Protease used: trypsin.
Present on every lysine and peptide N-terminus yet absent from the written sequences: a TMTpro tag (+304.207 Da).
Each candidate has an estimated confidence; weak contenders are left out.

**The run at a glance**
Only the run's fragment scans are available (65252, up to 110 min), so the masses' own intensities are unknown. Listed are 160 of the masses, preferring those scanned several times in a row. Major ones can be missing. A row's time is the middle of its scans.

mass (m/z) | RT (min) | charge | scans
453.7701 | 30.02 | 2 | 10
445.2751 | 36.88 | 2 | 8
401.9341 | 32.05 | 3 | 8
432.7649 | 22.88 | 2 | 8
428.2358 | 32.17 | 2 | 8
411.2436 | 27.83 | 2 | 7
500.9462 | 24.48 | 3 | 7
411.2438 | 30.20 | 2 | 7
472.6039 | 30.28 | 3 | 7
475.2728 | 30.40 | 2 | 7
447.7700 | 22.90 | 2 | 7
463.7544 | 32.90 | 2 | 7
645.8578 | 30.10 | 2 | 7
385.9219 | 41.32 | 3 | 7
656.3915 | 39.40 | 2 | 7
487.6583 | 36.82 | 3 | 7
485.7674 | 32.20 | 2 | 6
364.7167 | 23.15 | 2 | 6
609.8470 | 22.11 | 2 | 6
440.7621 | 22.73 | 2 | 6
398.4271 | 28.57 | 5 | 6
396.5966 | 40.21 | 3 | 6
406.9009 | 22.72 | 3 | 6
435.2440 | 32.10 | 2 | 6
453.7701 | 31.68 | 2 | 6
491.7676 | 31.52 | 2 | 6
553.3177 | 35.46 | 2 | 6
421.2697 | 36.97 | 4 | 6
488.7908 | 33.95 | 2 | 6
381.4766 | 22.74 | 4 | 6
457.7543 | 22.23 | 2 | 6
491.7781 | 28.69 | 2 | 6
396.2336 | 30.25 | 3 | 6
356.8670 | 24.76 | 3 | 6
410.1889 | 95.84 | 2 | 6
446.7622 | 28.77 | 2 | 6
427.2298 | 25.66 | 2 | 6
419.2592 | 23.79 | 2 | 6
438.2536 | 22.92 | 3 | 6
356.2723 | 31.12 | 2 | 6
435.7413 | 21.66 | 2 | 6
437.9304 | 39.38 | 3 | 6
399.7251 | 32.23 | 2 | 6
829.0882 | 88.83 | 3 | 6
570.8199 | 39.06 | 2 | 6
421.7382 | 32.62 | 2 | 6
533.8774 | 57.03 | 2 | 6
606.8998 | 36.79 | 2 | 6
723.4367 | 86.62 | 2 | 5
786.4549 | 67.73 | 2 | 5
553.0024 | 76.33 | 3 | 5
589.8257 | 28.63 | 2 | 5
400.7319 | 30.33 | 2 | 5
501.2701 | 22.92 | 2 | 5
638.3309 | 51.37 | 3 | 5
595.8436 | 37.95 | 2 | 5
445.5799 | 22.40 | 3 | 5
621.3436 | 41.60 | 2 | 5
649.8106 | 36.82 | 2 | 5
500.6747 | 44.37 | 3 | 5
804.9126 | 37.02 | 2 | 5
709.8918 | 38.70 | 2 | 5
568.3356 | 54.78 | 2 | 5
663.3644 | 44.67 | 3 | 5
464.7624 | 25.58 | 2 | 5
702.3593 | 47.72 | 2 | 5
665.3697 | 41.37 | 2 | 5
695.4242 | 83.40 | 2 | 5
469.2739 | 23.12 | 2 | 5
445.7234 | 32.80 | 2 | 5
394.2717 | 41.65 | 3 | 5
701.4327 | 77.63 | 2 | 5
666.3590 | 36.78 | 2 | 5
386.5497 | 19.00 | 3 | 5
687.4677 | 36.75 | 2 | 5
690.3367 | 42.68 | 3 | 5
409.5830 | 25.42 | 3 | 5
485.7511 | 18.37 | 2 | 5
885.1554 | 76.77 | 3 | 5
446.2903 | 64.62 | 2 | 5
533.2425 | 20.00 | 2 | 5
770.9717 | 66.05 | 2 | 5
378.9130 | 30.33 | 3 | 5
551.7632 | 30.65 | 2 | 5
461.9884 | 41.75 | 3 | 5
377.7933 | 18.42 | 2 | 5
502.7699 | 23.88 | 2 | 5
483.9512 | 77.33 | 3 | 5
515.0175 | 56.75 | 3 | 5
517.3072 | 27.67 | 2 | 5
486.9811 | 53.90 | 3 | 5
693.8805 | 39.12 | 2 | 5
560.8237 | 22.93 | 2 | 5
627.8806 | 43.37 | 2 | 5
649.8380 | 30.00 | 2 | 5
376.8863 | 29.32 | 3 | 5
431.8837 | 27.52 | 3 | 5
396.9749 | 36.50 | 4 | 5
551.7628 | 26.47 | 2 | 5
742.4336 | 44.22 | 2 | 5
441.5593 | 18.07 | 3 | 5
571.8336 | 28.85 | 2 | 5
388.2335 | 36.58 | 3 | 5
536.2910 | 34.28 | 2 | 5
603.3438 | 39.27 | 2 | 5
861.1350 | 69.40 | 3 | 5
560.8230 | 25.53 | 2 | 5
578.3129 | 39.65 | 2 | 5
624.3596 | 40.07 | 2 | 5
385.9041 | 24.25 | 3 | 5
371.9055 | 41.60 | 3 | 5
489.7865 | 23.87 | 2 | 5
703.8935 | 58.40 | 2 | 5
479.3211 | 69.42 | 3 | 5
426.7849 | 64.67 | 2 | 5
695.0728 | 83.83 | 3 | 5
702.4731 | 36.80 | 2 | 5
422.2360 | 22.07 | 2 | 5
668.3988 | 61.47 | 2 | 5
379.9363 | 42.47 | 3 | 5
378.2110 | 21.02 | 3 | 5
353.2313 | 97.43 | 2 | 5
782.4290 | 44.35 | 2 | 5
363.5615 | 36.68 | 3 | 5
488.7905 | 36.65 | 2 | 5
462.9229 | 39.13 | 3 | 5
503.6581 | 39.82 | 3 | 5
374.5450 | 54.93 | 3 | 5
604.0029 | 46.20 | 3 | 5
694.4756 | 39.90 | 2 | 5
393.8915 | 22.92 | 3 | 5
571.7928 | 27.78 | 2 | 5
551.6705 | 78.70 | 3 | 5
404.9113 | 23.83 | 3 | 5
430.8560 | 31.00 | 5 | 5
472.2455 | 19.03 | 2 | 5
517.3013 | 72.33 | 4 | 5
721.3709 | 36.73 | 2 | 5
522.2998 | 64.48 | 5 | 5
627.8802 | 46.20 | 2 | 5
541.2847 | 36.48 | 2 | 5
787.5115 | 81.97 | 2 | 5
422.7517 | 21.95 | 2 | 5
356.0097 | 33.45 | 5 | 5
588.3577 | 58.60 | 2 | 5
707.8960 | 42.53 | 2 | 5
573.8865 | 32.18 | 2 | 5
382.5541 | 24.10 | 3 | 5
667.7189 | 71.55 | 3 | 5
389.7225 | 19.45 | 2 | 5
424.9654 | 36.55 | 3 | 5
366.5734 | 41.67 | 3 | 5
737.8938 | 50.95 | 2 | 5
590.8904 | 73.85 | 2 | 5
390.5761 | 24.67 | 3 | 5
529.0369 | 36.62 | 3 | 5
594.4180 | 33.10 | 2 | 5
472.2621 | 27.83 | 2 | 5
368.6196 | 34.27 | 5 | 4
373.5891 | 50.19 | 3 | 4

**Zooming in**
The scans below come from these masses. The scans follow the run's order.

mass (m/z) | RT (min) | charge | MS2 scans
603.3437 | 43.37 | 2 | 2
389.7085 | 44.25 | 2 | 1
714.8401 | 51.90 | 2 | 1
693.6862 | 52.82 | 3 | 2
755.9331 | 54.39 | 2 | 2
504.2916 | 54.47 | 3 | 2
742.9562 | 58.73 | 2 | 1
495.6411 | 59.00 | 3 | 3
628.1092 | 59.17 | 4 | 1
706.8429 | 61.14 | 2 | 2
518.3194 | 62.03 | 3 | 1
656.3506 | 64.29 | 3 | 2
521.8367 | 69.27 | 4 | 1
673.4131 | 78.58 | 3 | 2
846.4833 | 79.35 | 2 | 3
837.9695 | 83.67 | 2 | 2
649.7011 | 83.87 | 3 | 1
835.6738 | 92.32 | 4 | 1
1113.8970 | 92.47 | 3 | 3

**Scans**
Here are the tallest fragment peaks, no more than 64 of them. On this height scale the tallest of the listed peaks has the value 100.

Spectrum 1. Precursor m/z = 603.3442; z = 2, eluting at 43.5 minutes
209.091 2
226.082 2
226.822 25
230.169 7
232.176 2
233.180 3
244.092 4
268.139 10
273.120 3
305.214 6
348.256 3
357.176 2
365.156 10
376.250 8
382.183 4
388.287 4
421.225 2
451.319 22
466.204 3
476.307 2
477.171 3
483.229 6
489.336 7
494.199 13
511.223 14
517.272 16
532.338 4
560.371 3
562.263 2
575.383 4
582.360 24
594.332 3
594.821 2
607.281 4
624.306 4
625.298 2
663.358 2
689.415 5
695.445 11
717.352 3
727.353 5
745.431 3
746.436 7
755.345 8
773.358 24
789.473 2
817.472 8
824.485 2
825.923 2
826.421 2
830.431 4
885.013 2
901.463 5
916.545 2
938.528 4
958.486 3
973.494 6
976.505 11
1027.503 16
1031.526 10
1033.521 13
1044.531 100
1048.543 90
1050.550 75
Peptide: ALAEGAVDR - good, 90%
Peak annotations:
209.091 2 ?
226.082 2 ?
226.822 25 ?
230.169 7 ?
232.176 2 ?
233.180 3 ?
244.092 4 ?
268.139 10 ?
273.120 3 y2-NH3
305.214 6 tag ion
348.256 3 a1
357.176 2 ?
365.156 10 ?
376.250 8 b1
382.183 4 ?
388.287 4 ?
421.225 2 ?
451.319 22 ?
466.204 3 ?
476.307 2 ?
477.171 3 ?
483.229 6 ?
489.336 7 b2
494.199 13 ?
511.223 14 ?
517.272 16 y5
532.338 4 ?
560.371 3 b3
562.263 2 ?
575.383 4 ?
582.360 24 ?
594.332 3 p-H2O++
594.821 2 ?
607.281 4 ?
624.306 4 ?
625.298 2 ?
663.358 2 ?
689.415 5 b4
695.445 11 ?
717.352 3 y7
727.353 5 ?
745.431 3 ?
746.436 7 b5
755.345 8 ?
773.358 24 ?
789.473 2 a6
817.472 8 b6
824.485 2 ?
825.923 2 ?
826.421 2 ?
830.431 4 y8
885.013 2 ?
901.463 5 ?
916.545 2 b7
938.528 4 ?
958.486 3 ?
973.494 6 ?
976.505 11 ?
1027.503 16 ?
1031.526 10 ?
1033.521 13 ?
1044.531 100 ?
1048.543 90 ?
1050.550 75 ?

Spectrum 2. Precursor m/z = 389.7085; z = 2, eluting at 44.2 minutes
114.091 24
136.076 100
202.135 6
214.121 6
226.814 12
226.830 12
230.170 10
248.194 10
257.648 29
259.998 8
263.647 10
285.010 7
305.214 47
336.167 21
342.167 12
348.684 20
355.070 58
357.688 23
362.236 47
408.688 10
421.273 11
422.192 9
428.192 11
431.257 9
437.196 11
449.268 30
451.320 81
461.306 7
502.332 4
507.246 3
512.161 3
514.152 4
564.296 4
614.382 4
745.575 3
Peptide: no confident match

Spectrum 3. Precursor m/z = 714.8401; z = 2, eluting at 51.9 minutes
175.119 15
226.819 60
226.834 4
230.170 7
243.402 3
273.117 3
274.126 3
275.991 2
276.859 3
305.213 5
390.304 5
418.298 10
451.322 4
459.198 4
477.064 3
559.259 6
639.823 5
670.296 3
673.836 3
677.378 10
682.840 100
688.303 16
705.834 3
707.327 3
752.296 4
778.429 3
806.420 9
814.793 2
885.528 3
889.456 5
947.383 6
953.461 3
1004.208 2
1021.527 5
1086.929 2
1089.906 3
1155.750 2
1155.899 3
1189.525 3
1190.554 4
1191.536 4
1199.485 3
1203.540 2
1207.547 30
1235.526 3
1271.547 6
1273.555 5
Peptide: IGSDEM[Oxidation]WDR - firm, 99%
Peak annotations:
175.119 15 y1
226.819 60 ?
226.834 4 ?
230.170 7 ?
243.402 3 ?
273.117 3 y2-NH3
274.126 3 ?
275.991 2 ?
276.859 3 ?
305.213 5 tag ion
390.304 5 a1
418.298 10 b1
451.322 4 ?
459.198 4 y3-NH3
477.064 3 ?
559.259 6 y4-CH4SO
639.823 5 ?
670.296 3 ?
673.836 3 ?
677.378 10 b4
682.840 100 p-CH4SO++
688.303 16 y5-CH4SO
705.834 3 p-H2O++
707.327 3 ?
752.296 4 y5
778.429 3 a5
806.420 9 b5
814.793 2 ?
885.528 3 ?
889.456 5 b6-CH4SO
947.383 6 y8-CH4SO
953.461 3 b6
1004.208 2 ?
1021.527 5 ?
1086.929 2 ?
1089.906 3 ?
1155.750 2 ?
1155.899 3 ?
1189.525 3 ?
1190.554 4 ?
1191.536 4 ?
1199.485 3 ?
1203.540 2 ?
1207.547 30 ?
1235.526 3 ?
1271.547 6 ?
1273.555 5 ?

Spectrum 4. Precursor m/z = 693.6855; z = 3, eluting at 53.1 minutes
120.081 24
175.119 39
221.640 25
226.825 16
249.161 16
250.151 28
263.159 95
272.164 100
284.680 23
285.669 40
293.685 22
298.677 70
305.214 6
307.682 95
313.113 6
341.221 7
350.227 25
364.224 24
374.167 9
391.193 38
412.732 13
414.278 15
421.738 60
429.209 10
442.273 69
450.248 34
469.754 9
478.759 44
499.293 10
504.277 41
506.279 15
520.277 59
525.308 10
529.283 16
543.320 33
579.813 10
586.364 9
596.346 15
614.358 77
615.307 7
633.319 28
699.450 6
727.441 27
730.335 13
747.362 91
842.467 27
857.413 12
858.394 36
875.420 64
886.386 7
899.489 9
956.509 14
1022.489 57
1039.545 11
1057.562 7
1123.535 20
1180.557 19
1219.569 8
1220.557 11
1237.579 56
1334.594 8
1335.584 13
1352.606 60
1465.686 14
Peptide: HTAIDGGTFQNEITDR - firm, 99%
Peak annotations:
120.081 24 imm F
175.119 39 y1
221.640 25 b1++
226.825 16 ?
249.161 16 ?
250.151 28 ?
263.159 95 b2-H2O++
272.164 100 b2++
284.680 23 ?
285.669 40 ?
293.685 22 ?
298.677 70 b3-H2O++
305.214 6 tag ion
307.682 95 b3++
313.113 6 ?
341.221 7 ?
350.227 25 ?
364.224 24 b4++
374.167 9 y3-NH3
391.193 38 y3
412.732 13 b5-H2O++
414.278 15 a1
421.738 60 b5++
429.209 10 y7-H2O++
442.273 69 b1
450.248 34 b6++
469.754 9 b7-H2O++
478.759 44 b7++
499.293 10 ?
504.277 41 y4
506.279 15 ?
520.277 59 b8-H2O++
525.308 10 b2-H2O
529.283 16 b8++
543.320 33 b2
579.813 10 ?
586.364 9 a3
596.346 15 b3-H2O
614.358 77 b3
615.307 7 y5-H2O
633.319 28 y5
699.450 6 a4
727.441 27 b4
730.335 13 y6-NH3
747.362 91 y6
842.467 27 b5
857.413 12 y7-H2O
858.394 36 y7-NH3
875.420 64 y7
886.386 7 ?
899.489 9 b6
956.509 14 b7
1022.489 57 y8
1039.545 11 b8-H2O
1057.562 7 b8
1123.535 20 y9
1180.557 19 y10
1219.569 8 y11-H2O
1220.557 11 y11-NH3
1237.579 56 y11
1334.594 8 y12-H2O
1335.584 13 y12-NH3
1352.606 60 y12
1465.686 14 y13

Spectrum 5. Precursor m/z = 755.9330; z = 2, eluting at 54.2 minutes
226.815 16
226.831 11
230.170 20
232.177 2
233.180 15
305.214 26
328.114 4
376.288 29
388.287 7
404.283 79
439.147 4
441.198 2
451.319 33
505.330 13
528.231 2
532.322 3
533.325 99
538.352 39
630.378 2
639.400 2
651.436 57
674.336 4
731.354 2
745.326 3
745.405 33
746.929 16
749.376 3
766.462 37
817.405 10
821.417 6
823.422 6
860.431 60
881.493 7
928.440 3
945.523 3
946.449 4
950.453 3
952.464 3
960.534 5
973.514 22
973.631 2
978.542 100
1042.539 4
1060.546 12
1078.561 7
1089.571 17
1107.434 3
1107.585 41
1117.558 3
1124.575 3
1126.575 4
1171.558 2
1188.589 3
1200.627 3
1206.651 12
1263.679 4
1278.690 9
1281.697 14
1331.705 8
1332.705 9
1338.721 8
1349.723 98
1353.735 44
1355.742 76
Peptide: VEPDDLSK - firm, 99%
Peak annotations:
226.815 16 ?
226.831 11 ?
230.170 20 ?
232.177 2 ?
233.180 15 ?
305.214 26 tag ion
328.114 4 internal-PDD
376.288 29 a1
388.287 7 ?
404.283 79 b1
439.147 4 ?
441.198 2 internal-PDDL
451.319 33 y1
505.330 13 a2
528.231 2 internal-PDDLS
532.322 3 ?
533.325 99 b2
538.352 39 y2
630.378 2 b3
639.400 2 ?
651.436 57 y3
674.336 4 ?
731.354 2 ?
745.326 3 ?
745.405 33 b4
746.929 16 p-H2O++
749.376 3 ?
766.462 37 y4
817.405 10 ?
821.417 6 ?
823.422 6 ?
860.431 60 b5
881.493 7 y5
928.440 3 ?
945.523 3 a6
946.449 4 ?
950.453 3 ?
952.464 3 ?
960.534 5 y6-H2O
973.514 22 b6
973.631 2 ?
978.542 100 y6
1042.539 4 b7-H2O
1060.546 12 b7
1078.561 7 ?
1089.571 17 y7-H2O
1107.434 3 ?
1107.585 41 y7
1117.558 3 ?
1124.575 3 ?
1126.575 4 ?
1171.558 2 ?
1188.589 3 ?
1200.627 3 ?
1206.651 12 ?
1263.679 4 ?
1278.690 9 ?
1281.697 14 ?
1331.705 8 ?
1332.705 9 ?
1338.721 8 ?
1349.723 98 ?
1353.735 44 ?
1355.742 76 ?

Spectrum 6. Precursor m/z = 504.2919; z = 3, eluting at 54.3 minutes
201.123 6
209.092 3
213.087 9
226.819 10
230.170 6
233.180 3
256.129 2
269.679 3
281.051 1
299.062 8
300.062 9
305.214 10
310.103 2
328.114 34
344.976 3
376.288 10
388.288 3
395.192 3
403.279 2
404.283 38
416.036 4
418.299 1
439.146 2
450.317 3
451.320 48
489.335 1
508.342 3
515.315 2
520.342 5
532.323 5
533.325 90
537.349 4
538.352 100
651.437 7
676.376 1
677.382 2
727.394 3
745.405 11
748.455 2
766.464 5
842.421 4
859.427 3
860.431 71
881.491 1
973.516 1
Same neutral mass as scan 5, at another charge and at about the same time. The peaks in common include that scan's b4, b5, b6, y1, y2, y3, y4 and y5.
Peptide: VEPDDLSK - firm, 99%
Peak annotations:
201.123 6 internal-LS
209.092 3 ?
213.087 9 internal-PD
226.819 10 ?
230.170 6 ?
233.180 3 ?
256.129 2 ?
269.679 3 y2++
281.051 1 ?
299.062 8 ?
300.062 9 ?
305.214 10 tag ion
310.103 2 ?
328.114 34 internal-PDD
344.976 3 ?
376.288 10 a1
388.288 3 ?
395.192 3 ?
403.279 2 ?
404.283 38 b1
416.036 4 ?
418.299 1 ?
439.146 2 ?
450.317 3 ?
451.320 48 y1
489.335 1 ?
508.342 3 ?
515.315 2 b2-H2O
520.342 5 y2-H2O
532.323 5 ?
533.325 90 b2
537.349 4 ?
538.352 100 y2
651.437 7 y3
676.376 1 ?
677.382 2 ?
727.394 3 b4-H2O
745.405 11 b4
748.455 2 y4-H2O
766.464 5 y4
842.421 4 b5-H2O
859.427 3 ?
860.431 71 b5
881.491 1 y5
973.516 1 b6

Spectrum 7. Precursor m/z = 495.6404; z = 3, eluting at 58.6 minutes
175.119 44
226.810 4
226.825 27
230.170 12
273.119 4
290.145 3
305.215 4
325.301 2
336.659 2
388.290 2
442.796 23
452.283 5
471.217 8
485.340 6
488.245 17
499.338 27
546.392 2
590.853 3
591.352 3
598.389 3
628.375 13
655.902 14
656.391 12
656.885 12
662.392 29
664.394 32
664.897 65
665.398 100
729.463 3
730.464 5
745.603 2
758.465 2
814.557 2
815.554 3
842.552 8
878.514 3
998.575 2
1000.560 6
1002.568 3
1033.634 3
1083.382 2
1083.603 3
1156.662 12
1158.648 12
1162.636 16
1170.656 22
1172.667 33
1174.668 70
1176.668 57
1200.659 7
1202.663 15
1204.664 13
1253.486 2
Peptide: FKLPTDR - firm, 98%
Peak annotations:
175.119 44 y1
226.810 4 ?
226.825 27 ?
230.170 12 ?
273.119 4 y2-NH3
290.145 3 y2
305.215 4 tag ion
325.301 2 ?
336.659 2 ?
388.290 2 ?
442.796 23 b2++
452.283 5 b1
471.217 8 y4-NH3
485.340 6 ?
488.245 17 y4
499.338 27 b3++
546.392 2 ?
590.853 3 ?
591.352 3 ?
598.389 3 b5++
628.375 13 ?
655.902 14 b6++
656.391 12 ?
656.885 12 ?
662.392 29 ?
664.394 32 ?
664.897 65 ?
665.398 100 ?
729.463 3 ?
730.464 5 ?
745.603 2 ?
758.465 2 ?
814.557 2 ?
815.554 3 ?
842.552 8 ?
878.514 3 ?
998.575 2 ?
1000.560 6 ?
1002.568 3 ?
1033.634 3 y6
1083.382 2 ?
1083.603 3 ?
1156.662 12 ?
1158.648 12 ?
1162.636 16 ?
1170.656 22 ?
1172.667 33 ?
1174.668 70 ?
1176.668 57 ?
1200.659 7 ?
1202.663 15 ?
1204.664 13 ?
1253.486 2 ?

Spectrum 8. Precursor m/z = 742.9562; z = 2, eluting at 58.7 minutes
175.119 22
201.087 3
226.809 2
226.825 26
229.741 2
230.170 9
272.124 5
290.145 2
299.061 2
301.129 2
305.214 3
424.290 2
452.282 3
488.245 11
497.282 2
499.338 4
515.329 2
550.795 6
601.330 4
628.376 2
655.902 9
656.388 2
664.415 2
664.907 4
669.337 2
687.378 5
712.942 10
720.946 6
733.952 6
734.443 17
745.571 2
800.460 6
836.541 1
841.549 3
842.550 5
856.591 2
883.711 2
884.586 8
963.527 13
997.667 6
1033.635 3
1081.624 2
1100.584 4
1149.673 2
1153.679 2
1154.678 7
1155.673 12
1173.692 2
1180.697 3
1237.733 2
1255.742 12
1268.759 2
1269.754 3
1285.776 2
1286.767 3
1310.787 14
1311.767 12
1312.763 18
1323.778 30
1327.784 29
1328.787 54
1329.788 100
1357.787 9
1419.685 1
The same neutral mass as scan 7, in a different charge state and at about the same time. The peaks in common include scan 7's b1, b6++, y1, y2, y4 and y6.
Peptide: FKLPTDR - firm, 98%
Peak annotations:
175.119 22 y1
201.087 3 ?
226.809 2 ?
226.825 26 ?
229.741 2 ?
230.170 9 ?
272.124 5 ?
290.145 2 y2
299.061 2 ?
301.129 2 ?
305.214 3 tag ion
424.290 2 a1
452.282 3 b1
488.245 11 y4
497.282 2 ?
499.338 4 ?
515.329 2 ?
550.795 6 ?
601.330 4 y5
628.376 2 ?
655.902 9 b6++
656.388 2 ?
664.415 2 ?
664.907 4 ?
669.337 2 ?
687.378 5 ?
712.942 10 ?
720.946 6 ?
733.952 6 p-H2O++
734.443 17 p-NH3++
745.571 2 ?
800.460 6 ?
836.541 1 ?
841.549 3 ?
842.550 5 ?
856.591 2 a2
883.711 2 ?
884.586 8 b2
963.527 13 ?
997.667 6 b3
1033.635 3 y6
1081.624 2 ?
1100.584 4 ?
1149.673 2 ?
1153.679 2 ?
1154.678 7 ?
1155.673 12 ?
1173.692 2 ?
1180.697 3 ?
1237.733 2 ?
1255.742 12 ?
1268.759 2 ?
1269.754 3 ?
1285.776 2 ?
1286.767 3 ?
1310.787 14 b6
1311.767 12 ?
1312.763 18 ?
1323.778 30 ?
1327.784 29 ?
1328.787 54 ?
1329.788 100 ?
1357.787 9 ?
1419.685 1 ?

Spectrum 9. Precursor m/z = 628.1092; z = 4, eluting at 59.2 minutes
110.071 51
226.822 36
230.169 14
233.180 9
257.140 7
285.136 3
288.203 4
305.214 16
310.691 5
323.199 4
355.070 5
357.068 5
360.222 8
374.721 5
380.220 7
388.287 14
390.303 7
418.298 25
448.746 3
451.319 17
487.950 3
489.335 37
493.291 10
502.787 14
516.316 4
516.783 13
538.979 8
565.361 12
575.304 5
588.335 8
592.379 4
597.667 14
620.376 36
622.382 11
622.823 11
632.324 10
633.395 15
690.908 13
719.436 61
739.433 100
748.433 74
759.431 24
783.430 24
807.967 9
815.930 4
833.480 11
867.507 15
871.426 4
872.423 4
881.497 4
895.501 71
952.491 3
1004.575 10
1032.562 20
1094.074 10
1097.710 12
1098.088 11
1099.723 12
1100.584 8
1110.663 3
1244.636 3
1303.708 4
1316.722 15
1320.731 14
Peptide: LAMQFHPDKNPGNK - firm, 99%
Peak annotations:
110.071 51 imm H
226.822 36 ?
230.169 14 ?
233.180 9 ?
257.140 7 internal-FH-CO
285.136 3 internal-FH
288.203 4 ?
305.214 16 tag ion
310.691 5 ?
323.199 4 ?
355.070 5 ?
357.068 5 ?
360.222 8 y4++
374.721 5 ?
380.220 7 ?
388.287 14 ?
390.303 7 a1
418.298 25 b1
448.746 3 ?
451.319 17 y1
487.950 3 ?
489.335 37 b2
493.291 10 y8+++
502.787 14 ?
516.316 4 ?
516.783 13 b6++
538.979 8 y9+++
565.361 12 y2
575.304 5 ?
588.335 8 ?
592.379 4 a3
597.667 14 b10+++
620.376 36 b3
622.382 11 y3
622.823 11 b8++
632.324 10 ?
633.395 15 y6++
690.908 13 y7++
719.436 61 y4
739.433 100 y8++
748.433 74 b4
759.431 24 internal-PDKN
783.430 24 ?
807.967 9 y9++
815.930 4 ?
833.480 11 y5
867.507 15 a5
871.426 4 ?
872.423 4 ?
881.497 4 y10++
895.501 71 b5
952.491 3 ?
1004.575 10 ?
1032.562 20 b6
1094.074 10 ?
1097.710 12 ?
1098.088 11 ?
1099.723 12 ?
1100.584 8 ?
1110.663 3 ?
1244.636 3 b8
1303.708 4 ?
1316.722 15 ?
1320.731 14 ?

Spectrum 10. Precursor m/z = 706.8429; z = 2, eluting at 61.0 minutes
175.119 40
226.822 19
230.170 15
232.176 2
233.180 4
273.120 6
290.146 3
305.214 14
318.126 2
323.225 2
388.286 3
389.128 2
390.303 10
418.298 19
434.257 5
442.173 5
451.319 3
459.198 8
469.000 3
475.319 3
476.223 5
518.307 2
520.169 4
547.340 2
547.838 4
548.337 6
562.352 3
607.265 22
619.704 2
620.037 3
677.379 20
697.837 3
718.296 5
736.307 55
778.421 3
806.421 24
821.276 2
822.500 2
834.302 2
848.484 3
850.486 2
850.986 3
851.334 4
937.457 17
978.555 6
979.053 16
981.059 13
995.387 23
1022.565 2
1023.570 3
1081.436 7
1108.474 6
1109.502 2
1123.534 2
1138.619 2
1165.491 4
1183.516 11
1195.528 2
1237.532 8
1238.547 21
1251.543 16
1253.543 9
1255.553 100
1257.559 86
Against scan 3, the neutral mass is about 15.99 Da lighter. The peaks in common include scan 3's b1, b4, b5 and y1. Moved by the same mass: scan 3's b6 to 937.457, y5 to 736.307.
Peptide: IGSDEMWDR - firm, 99%
Peak annotations:
175.119 40 y1
226.822 19 ?
230.170 15 ?
232.176 2 ?
233.180 4 ?
273.120 6 y2-NH3
290.146 3 y2
305.214 14 tag ion
318.126 2 internal-MW
323.225 2 ?
388.286 3 ?
389.128 2 internal-GSDE
390.303 10 a1
418.298 19 b1
434.257 5 ?
442.173 5 ?
451.319 3 ?
459.198 8 y3-NH3
469.000 3 ?
475.319 3 b2
476.223 5 y3
518.307 2 ?
520.169 4 ?
547.340 2 ?
547.838 4 ?
548.337 6 ?
562.352 3 b3
607.265 22 y4
619.704 2 ?
620.037 3 ?
677.379 20 b4
697.837 3 p-H2O++
718.296 5 y5-H2O
736.307 55 y5
778.421 3 a5
806.421 24 b5
821.276 2 ?
822.500 2 ?
834.302 2 y6-NH3
848.484 3 ?
850.486 2 ?
850.986 3 ?
851.334 4 y6
937.457 17 b6
978.555 6 ?
979.053 16 ?
981.059 13 ?
995.387 23 y8
1022.565 2 ?
1023.570 3 ?
1081.436 7 ?
1108.474 6 ?
1109.502 2 ?
1123.534 2 b7
1138.619 2 ?
1165.491 4 ?
1183.516 11 ?
1195.528 2 ?
1237.532 8 ?
1238.547 21 ?
1251.543 16 ?
1253.543 9 ?
1255.553 100 ?
1257.559 86 ?

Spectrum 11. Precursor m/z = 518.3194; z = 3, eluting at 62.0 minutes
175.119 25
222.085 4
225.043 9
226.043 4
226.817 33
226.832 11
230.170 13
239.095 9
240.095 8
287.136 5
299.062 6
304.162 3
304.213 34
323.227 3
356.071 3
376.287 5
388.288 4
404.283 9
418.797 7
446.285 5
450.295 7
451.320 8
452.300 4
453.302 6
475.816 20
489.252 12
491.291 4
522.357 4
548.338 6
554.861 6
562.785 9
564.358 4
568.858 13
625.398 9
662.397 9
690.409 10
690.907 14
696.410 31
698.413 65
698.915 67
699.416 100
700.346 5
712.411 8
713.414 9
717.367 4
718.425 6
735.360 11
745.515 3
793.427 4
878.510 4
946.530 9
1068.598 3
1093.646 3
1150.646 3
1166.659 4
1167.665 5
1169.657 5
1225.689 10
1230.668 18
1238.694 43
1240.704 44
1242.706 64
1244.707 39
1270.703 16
Peptide: VKNWLER - good, 90%
Peak annotations:
175.119 25 y1
222.085 4 ?
225.043 9 ?
226.043 4 ?
226.817 33 ?
226.832 11 ?
230.170 13 ?
239.095 9 ?
240.095 8 ?
287.136 5 y2-NH3
299.062 6 ?
304.162 3 y2
304.213 34 ?
323.227 3 ?
356.071 3 ?
376.287 5 a1
388.288 4 ?
404.283 9 b1
418.797 7 b2++
446.285 5 ?
450.295 7 ?
451.320 8 ?
452.300 4 ?
453.302 6 ?
475.816 20 b3++
489.252 12 ?
491.291 4 ?
522.357 4 ?
548.338 6 ?
554.861 6 ?
562.785 9 ?
564.358 4 ?
568.858 13 b4++
625.398 9 b5++
662.397 9 ?
690.409 10 ?
690.907 14 ?
696.410 31 ?
698.413 65 ?
698.915 67 ?
699.416 100 ?
700.346 5 y5-NH3
712.411 8 ?
713.414 9 ?
717.367 4 y5
718.425 6 ?
735.360 11 ?
745.515 3 ?
793.427 4 ?
878.510 4 ?
946.530 9 ?
1068.598 3 ?
1093.646 3 ?
1150.646 3 ?
1166.659 4 ?
1167.665 5 ?
1169.657 5 ?
1225.689 10 ?
1230.668 18 ?
1238.694 43 ?
1240.704 44 ?
1242.706 64 ?
1244.707 39 ?
1270.703 16 ?

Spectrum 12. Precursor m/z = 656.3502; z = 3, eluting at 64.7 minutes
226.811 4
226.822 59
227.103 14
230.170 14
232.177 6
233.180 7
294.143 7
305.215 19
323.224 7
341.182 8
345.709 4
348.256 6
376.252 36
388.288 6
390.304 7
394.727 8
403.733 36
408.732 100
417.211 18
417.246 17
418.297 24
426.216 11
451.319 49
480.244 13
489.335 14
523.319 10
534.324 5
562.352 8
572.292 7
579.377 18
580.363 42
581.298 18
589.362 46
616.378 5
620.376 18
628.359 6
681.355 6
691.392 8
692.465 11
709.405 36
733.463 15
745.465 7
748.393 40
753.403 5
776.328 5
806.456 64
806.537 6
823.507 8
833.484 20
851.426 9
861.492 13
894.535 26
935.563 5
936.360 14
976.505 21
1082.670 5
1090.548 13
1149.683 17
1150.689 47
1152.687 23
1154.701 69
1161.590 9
Peptide: no confident match

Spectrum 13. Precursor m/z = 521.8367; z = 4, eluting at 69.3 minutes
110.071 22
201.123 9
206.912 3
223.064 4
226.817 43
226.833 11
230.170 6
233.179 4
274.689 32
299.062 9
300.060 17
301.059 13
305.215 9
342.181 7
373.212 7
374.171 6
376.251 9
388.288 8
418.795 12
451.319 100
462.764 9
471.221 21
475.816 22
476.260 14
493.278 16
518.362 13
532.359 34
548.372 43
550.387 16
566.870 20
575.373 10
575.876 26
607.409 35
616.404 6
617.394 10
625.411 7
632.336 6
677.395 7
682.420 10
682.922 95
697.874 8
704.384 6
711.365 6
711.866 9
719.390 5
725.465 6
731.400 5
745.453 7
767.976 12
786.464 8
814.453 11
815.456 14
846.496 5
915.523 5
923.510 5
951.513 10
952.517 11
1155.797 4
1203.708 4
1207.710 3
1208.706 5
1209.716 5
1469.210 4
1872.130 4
Peptide: VKGGLSVDIGVK - firm, 99%
Peak annotations:
110.071 22 ?
201.123 9 internal-LS
206.912 3 ?
223.064 4 ?
226.817 43 ?
226.833 11 ?
230.170 6 ?
233.179 4 ?
274.689 32 ?
299.062 9 ?
300.060 17 ?
301.059 13 ?
305.215 9 tag ion
342.181 7 ?
373.212 7 ?
374.171 6 ?
376.251 9 ?
388.288 8 ?
418.795 12 b2++
451.319 100 y1
462.764 9 ?
471.221 21 ?
475.816 22 b4++
476.260 14 ?
493.278 16 ?
518.362 13 ?
532.359 34 b5++
548.372 43 ?
550.387 16 y2
566.870 20 b6-H2O++
575.373 10 ?
575.876 26 b6++
607.409 35 y3
616.404 6 b7-H2O++
617.394 10 ?
625.411 7 b7++
632.336 6 ?
677.395 7 ?
682.420 10 ?
682.922 95 b8++
697.874 8 ?
704.384 6 ?
711.365 6 ?
711.866 9 ?
719.390 5 ?
725.465 6 ?
731.400 5 ?
745.453 7 ?
767.976 12 b10++
786.464 8 ?
814.453 11 ?
815.456 14 ?
846.496 5 ?
915.523 5 ?
923.510 5 ?
951.513 10 ?
952.517 11 ?
1155.797 4 ?
1203.708 4 ?
1207.710 3 ?
1208.706 5 ?
1209.716 5 ?
1469.210 4 ?
1872.130 4 ?

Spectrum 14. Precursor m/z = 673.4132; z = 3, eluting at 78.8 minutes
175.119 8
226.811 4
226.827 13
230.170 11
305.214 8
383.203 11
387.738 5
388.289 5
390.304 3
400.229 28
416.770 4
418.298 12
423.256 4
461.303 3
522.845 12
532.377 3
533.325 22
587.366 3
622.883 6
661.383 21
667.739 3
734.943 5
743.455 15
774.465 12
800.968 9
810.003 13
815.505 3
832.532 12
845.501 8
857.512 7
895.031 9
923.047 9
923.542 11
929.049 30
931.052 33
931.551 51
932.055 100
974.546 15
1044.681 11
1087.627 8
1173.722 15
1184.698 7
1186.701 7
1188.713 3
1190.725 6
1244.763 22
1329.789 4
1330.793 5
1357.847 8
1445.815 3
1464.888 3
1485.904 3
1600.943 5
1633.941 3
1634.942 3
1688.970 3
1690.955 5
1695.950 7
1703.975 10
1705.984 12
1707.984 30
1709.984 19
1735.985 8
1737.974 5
Peptide: LDQLAEIVKPQR - firm, 99%
Peak annotations:
175.119 8 y1
226.811 4 ?
226.827 13 ?
230.170 11 ?
305.214 8 tag ion
383.203 11 y3-NH3
387.738 5 ?
388.289 5 ?
390.304 3 a1
400.229 28 y3
416.770 4 y4++
418.298 12 b1
423.256 4 ?
461.303 3 ?
522.845 12 y6++
532.377 3 internal-VK
533.325 22 b2
587.366 3 y7++
622.883 6 y8++
661.383 21 b3
667.739 3 p-NH3+++
734.943 5 y10-NH3++
743.455 15 y10++
774.465 12 b4
800.968 9 y11++
810.003 13 b9++
815.505 3 y4-NH3
832.532 12 y4
845.501 8 b5
857.512 7 ?
895.031 9 ?
923.047 9 ?
923.542 11 ?
929.049 30 ?
931.052 33 ?
931.551 51 ?
932.055 100 ?
974.546 15 b6
1044.681 11 y6
1087.627 8 b7
1173.722 15 y7
1184.698 7 ?
1186.701 7 b8
1188.713 3 ?
1190.725 6 ?
1244.763 22 y8
1329.789 4 ?
1330.793 5 ?
1357.847 8 y9
1445.815 3 ?
1464.888 3 ?
1485.904 3 y10
1600.943 5 y11
1633.941 3 ?
1634.942 3 ?
1688.970 3 ?
1690.955 5 ?
1695.950 7 ?
1703.975 10 ?
1705.984 12 ?
1707.984 30 ?
1709.984 19 ?
1735.985 8 ?
1737.974 5 ?

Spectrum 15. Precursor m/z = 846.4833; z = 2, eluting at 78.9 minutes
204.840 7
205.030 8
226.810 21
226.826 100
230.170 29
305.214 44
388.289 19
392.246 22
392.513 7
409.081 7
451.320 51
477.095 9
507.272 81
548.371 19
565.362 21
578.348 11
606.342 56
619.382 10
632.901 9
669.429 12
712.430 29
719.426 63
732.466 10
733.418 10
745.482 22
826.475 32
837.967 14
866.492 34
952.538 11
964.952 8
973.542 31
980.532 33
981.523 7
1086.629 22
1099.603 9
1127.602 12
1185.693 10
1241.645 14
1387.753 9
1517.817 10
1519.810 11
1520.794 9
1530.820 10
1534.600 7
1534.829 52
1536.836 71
Peptide: SDVLFNFNK - firm, 99%
Peak annotations:
204.840 7 ?
205.030 8 ?
226.810 21 ?
226.826 100 ?
230.170 29 ?
305.214 44 tag ion
388.289 19 ?
392.246 22 b1
392.513 7 ?
409.081 7 ?
451.320 51 y1
477.095 9 ?
507.272 81 b2
548.371 19 ?
565.362 21 y2
578.348 11 a3
606.342 56 b3
619.382 10 ?
632.901 9 ?
669.429 12 ?
712.430 29 y3
719.426 63 b4
732.466 10 ?
733.418 10 ?
745.482 22 ?
826.475 32 y4
837.967 14 p-NH3++
866.492 34 b5
952.538 11 a6
964.952 8 ?
973.542 31 y5
980.532 33 b6
981.523 7 ?
1086.629 22 y6
1099.603 9 a7
1127.602 12 b7
1185.693 10 y7
1241.645 14 b8
1387.753 9 ?
1517.817 10 ?
1519.810 11 ?
1520.794 9 ?
1530.820 10 ?
1534.600 7 ?
1534.829 52 ?
1536.836 71 ?

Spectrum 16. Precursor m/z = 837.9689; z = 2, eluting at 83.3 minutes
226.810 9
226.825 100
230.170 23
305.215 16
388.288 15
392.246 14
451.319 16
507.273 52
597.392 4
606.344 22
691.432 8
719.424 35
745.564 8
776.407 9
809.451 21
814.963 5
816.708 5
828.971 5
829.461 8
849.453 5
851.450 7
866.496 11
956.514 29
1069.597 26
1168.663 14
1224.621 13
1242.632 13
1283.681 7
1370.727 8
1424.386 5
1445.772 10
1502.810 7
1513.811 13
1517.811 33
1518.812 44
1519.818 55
Peptide: SDVLFN[Ammonia-loss]FNK - speculative, 35%; SDVLFNFN[Ammonia-loss]K - speculative, 35%
Peak annotations under the best match:
226.810 9 ?
226.825 100 ?
230.170 23 ?
305.215 16 tag ion
388.288 15 ?
392.246 14 b1
451.319 16 y1
507.273 52 b2
597.392 4 ?
606.344 22 b3
691.432 8 a4
719.424 35 b4
745.564 8 ?
776.407 9 ?
809.451 21 y4
814.963 5 ?
816.708 5 ?
828.971 5 p-H2O++
829.461 8 p-NH3++
849.453 5 ?
851.450 7 ?
866.496 11 b5
956.514 29 y5
1069.597 26 y6
1168.663 14 y7
1224.621 13 b8
1242.632 13 ?
1283.681 7 ?
1370.727 8 ?
1424.386 5 ?
1445.772 10 ?
1502.810 7 ?
1513.811 13 ?
1517.811 33 ?
1518.812 44 ?
1519.818 55 ?

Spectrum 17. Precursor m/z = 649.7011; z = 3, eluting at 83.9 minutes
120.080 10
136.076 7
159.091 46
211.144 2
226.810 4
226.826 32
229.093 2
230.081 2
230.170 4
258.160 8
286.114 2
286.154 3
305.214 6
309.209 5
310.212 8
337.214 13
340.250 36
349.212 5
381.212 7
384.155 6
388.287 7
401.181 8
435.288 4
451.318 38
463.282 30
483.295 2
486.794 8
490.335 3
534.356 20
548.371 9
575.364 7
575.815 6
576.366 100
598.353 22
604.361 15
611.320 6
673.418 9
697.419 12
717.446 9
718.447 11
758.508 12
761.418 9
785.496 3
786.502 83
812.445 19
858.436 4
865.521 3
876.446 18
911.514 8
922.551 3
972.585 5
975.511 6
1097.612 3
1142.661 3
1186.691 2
Peptide: SALPIWVDYM[Oxidation]K - firm, 99%
Peak annotations:
120.080 10 ?
136.076 7 imm Y
159.091 46 imm W
211.144 2 internal-LP
226.810 4 ?
226.826 32 ?
229.093 2 ?
230.081 2 ?
230.170 4 ?
258.160 8 internal-WV-CO
286.114 2 ?
286.154 3 internal-WV
305.214 6 tag ion
309.209 5 ?
310.212 8 ?
337.214 13 ?
340.250 36 ?
349.212 5 y3-CH4SO++
381.212 7 y3++
384.155 6 ?
388.287 7 ?
401.181 8 internal-WVD
435.288 4 a2
451.318 38 y1
463.282 30 b2
483.295 2 ?
486.794 8 ?
490.335 3 ?
534.356 20 y2-CH4SO
548.371 9 a3
575.364 7 ?
575.815 6 ?
576.366 100 b3
598.353 22 y2
604.361 15 ?
611.320 6 internal-PIWVD
673.418 9 b4
697.419 12 y3-CH4SO
717.446 9 ?
718.447 11 ?
758.508 12 a5
761.418 9 y3
785.496 3 ?
786.502 83 b5
812.445 19 y4-CH4SO
858.436 4 y4-H2O
865.521 3 ?
876.446 18 y4
911.514 8 y5-CH4SO
922.551 3 ?
972.585 5 b6
975.511 6 y5
1097.612 3 ?
1142.661 3 ?
1186.691 2 ?

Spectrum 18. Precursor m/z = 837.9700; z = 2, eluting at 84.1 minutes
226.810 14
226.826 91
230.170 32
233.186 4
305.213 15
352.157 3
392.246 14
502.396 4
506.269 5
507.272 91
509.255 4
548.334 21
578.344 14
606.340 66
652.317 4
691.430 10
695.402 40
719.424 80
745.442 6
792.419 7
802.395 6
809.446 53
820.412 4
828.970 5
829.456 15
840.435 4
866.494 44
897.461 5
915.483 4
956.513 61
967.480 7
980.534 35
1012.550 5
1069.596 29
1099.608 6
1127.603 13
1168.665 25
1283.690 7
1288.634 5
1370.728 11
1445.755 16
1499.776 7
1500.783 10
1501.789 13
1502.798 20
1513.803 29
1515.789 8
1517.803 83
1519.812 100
Compared with scan 15, the neutral mass is about 17.03 Da lighter. Shared peaks include scan 15's b1, b2, b3, b4, b5, b6 and b7. Moved by the same mass: that scan's y2 to 548.334, y3 to 695.402, y4 to 809.446, y5 to 956.513, y6 to 1069.596.
Peptide: SDVLFNFN[Ammonia-loss]K - good, 90%
Peak annotations:
226.810 14 ?
226.826 91 ?
230.170 32 ?
233.186 4 ?
305.213 15 tag ion
352.157 3 ?
392.246 14 b1
502.396 4 ?
506.269 5 ?
507.272 91 b2
509.255 4 ?
548.334 21 y2
578.344 14 a3
606.340 66 b3
652.317 4 ?
691.430 10 a4
695.402 40 y3
719.424 80 b4
745.442 6 ?
792.419 7 y4-NH3
802.395 6 ?
809.446 53 y4
820.412 4 ?
828.970 5 p-H2O++
829.456 15 p-NH3++
840.435 4 ?
866.494 44 b5
897.461 5 ?
915.483 4 ?
956.513 61 y5
967.480 7 ?
980.534 35 b6
1012.550 5 ?
1069.596 29 y6
1099.608 6 a7
1127.603 13 b7
1168.665 25 y7
1283.690 7 y8
1288.634 5 ?
1370.728 11 ?
1445.755 16 ?
1499.776 7 ?
1500.783 10 ?
1501.789 13 ?
1502.798 20 ?
1513.803 29 ?
1515.789 8 ?
1517.803 83 ?
1519.812 100 ?

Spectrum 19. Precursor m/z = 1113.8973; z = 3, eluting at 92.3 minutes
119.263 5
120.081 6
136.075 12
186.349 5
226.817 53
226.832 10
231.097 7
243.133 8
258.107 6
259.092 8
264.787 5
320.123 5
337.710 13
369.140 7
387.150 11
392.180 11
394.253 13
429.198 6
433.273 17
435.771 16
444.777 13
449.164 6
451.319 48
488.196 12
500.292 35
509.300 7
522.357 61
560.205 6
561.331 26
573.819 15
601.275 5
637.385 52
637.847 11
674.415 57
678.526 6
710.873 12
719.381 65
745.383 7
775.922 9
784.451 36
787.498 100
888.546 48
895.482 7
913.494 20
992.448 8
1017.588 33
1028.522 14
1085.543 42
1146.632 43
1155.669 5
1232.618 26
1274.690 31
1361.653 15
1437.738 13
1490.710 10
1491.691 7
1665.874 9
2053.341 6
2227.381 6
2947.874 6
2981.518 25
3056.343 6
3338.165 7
Peptide: QQILTEEQYLDALEEFGDEFDAK - firm, 99%
Peak annotations:
119.263 5 ?
120.081 6 imm F
136.075 12 imm Y
186.349 5 ?
226.817 53 ?
226.832 10 ?
231.097 7 internal-TE
243.133 8 internal-LE
258.107 6 internal-EQ
259.092 8 internal-EE
264.787 5 ?
320.123 5 internal-FGD
337.710 13 ?
369.140 7 internal-EEQ-H2O
387.150 11 internal-EEQ
392.180 11 internal-YLD
394.253 13 ?
429.198 6 internal-DALE
433.273 17 b1
435.771 16 ?
444.777 13 ?
449.164 6 internal-EFGD
451.319 48 y1
488.196 12 internal-TEEQ
500.292 35 ?
509.300 7 ?
522.357 61 y2
560.205 6 ?
561.331 26 b2
573.819 15 ?
601.275 5 ?
637.385 52 y3
637.847 11 ?
674.415 57 b3
678.526 6 ?
710.873 12 ?
719.381 65 ?
745.383 7 ?
775.922 9 ?
784.451 36 y4
787.498 100 b4
888.546 48 b5
895.482 7 y5-H2O
913.494 20 y5
992.448 8 ?
1017.588 33 b6
1028.522 14 y6
1085.543 42 y7
1146.632 43 b7
1155.669 5 ?
1232.618 26 y8
1274.690 31 b8
1361.653 15 y9
1437.738 13 ?
1490.710 10 ?
1491.691 7 ?
1665.874 9 b11
2053.341 6 ?
2227.381 6 ?
2947.874 6 ?
2981.518 25 ?
3056.343 6 ?
3338.165 7 ?

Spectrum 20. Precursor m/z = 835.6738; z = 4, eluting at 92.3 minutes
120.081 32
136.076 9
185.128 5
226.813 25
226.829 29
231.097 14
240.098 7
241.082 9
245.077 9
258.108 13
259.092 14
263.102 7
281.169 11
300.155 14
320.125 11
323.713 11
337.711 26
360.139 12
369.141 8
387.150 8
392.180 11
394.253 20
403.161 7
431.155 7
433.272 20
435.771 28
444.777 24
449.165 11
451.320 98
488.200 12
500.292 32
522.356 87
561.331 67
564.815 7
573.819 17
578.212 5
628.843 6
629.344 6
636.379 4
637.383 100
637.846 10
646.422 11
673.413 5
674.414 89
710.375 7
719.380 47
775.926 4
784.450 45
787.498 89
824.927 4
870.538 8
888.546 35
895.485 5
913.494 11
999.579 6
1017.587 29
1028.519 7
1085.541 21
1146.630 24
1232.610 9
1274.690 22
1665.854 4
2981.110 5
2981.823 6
Same neutral mass as scan 19, at another charge and at about the same time. Recurring here: scan 19's y1, y2, y3, y4, y5, y6, y7 and y8.
Peptide: QQILTEEQYLDALEEFGDEFDAK - firm, 99%
Peak annotations:
120.081 32 imm F
136.076 9 imm Y
185.128 5 internal-AL
226.813 25 ?
226.829 29 ?
231.097 14 internal-TE
240.098 7 internal-EQ-H2O
241.082 9 internal-EE-H2O
245.077 9 internal-DE
258.108 13 internal-EQ
259.092 14 internal-EE
263.102 7 internal-FD
281.169 11 ?
300.155 14 internal-LDA
320.125 11 internal-FGD
323.713 11 ?
337.711 26 ?
360.139 12 internal-TEE
369.141 8 internal-EEQ-H2O
387.150 8 internal-EEQ
392.180 11 internal-YLD
394.253 20 ?
403.161 7 ?
431.155 7 ?
433.272 20 b1
435.771 28 ?
444.777 24 ?
449.165 11 internal-EFGD
451.320 98 y1
488.200 12 internal-TEEQ
500.292 32 ?
522.356 87 y2
561.331 67 b2
564.815 7 ?
573.819 17 ?
578.212 5 ?
628.843 6 ?
629.344 6 ?
636.379 4 ?
637.383 100 y3
637.846 10 ?
646.422 11 a3
673.413 5 ?
674.414 89 b3
710.375 7 ?
719.380 47 ?
775.926 4 ?
784.450 45 y4
787.498 89 b4
824.927 4 ?
870.538 8 b5-H2O
888.546 35 b5
895.485 5 y5-H2O
913.494 11 y5
999.579 6 b6-H2O
1017.587 29 b6
1028.519 7 y6
1085.541 21 y7
1146.630 24 b7
1232.610 9 y8
1274.690 22 b8
1665.854 4 b11
2981.110 5 ?
2981.823 6 ?

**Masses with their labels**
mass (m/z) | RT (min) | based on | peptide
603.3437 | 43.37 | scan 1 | ALAEGAVDR
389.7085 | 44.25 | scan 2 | not assigned
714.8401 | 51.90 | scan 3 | IGSDEM[Oxidation]WDR
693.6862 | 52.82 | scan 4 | HTAIDGGTFQNEITDR
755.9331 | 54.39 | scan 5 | VEPDDLSK
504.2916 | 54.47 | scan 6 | VEPDDLSK
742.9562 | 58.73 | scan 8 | FKLPTDR
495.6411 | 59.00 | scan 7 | FKLPTDR
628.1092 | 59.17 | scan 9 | LAMQFHPDKNPGNK
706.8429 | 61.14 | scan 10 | IGSDEMWDR
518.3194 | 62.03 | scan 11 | VKNWLER
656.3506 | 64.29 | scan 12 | not assigned
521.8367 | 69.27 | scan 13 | VKGGLSVDIGVK
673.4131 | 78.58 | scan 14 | LDQLAEIVKPQR
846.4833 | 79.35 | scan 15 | SDVLFNFNK
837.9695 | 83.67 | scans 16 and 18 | SDVLFNFN[Ammonia-loss]K
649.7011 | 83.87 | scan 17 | SALPIWVDYM[Oxidation]K
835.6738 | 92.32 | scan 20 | QQILTEEQYLDALEEFGDEFDAK
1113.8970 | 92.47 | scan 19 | QQILTEEQYLDALEEFGDEFDAK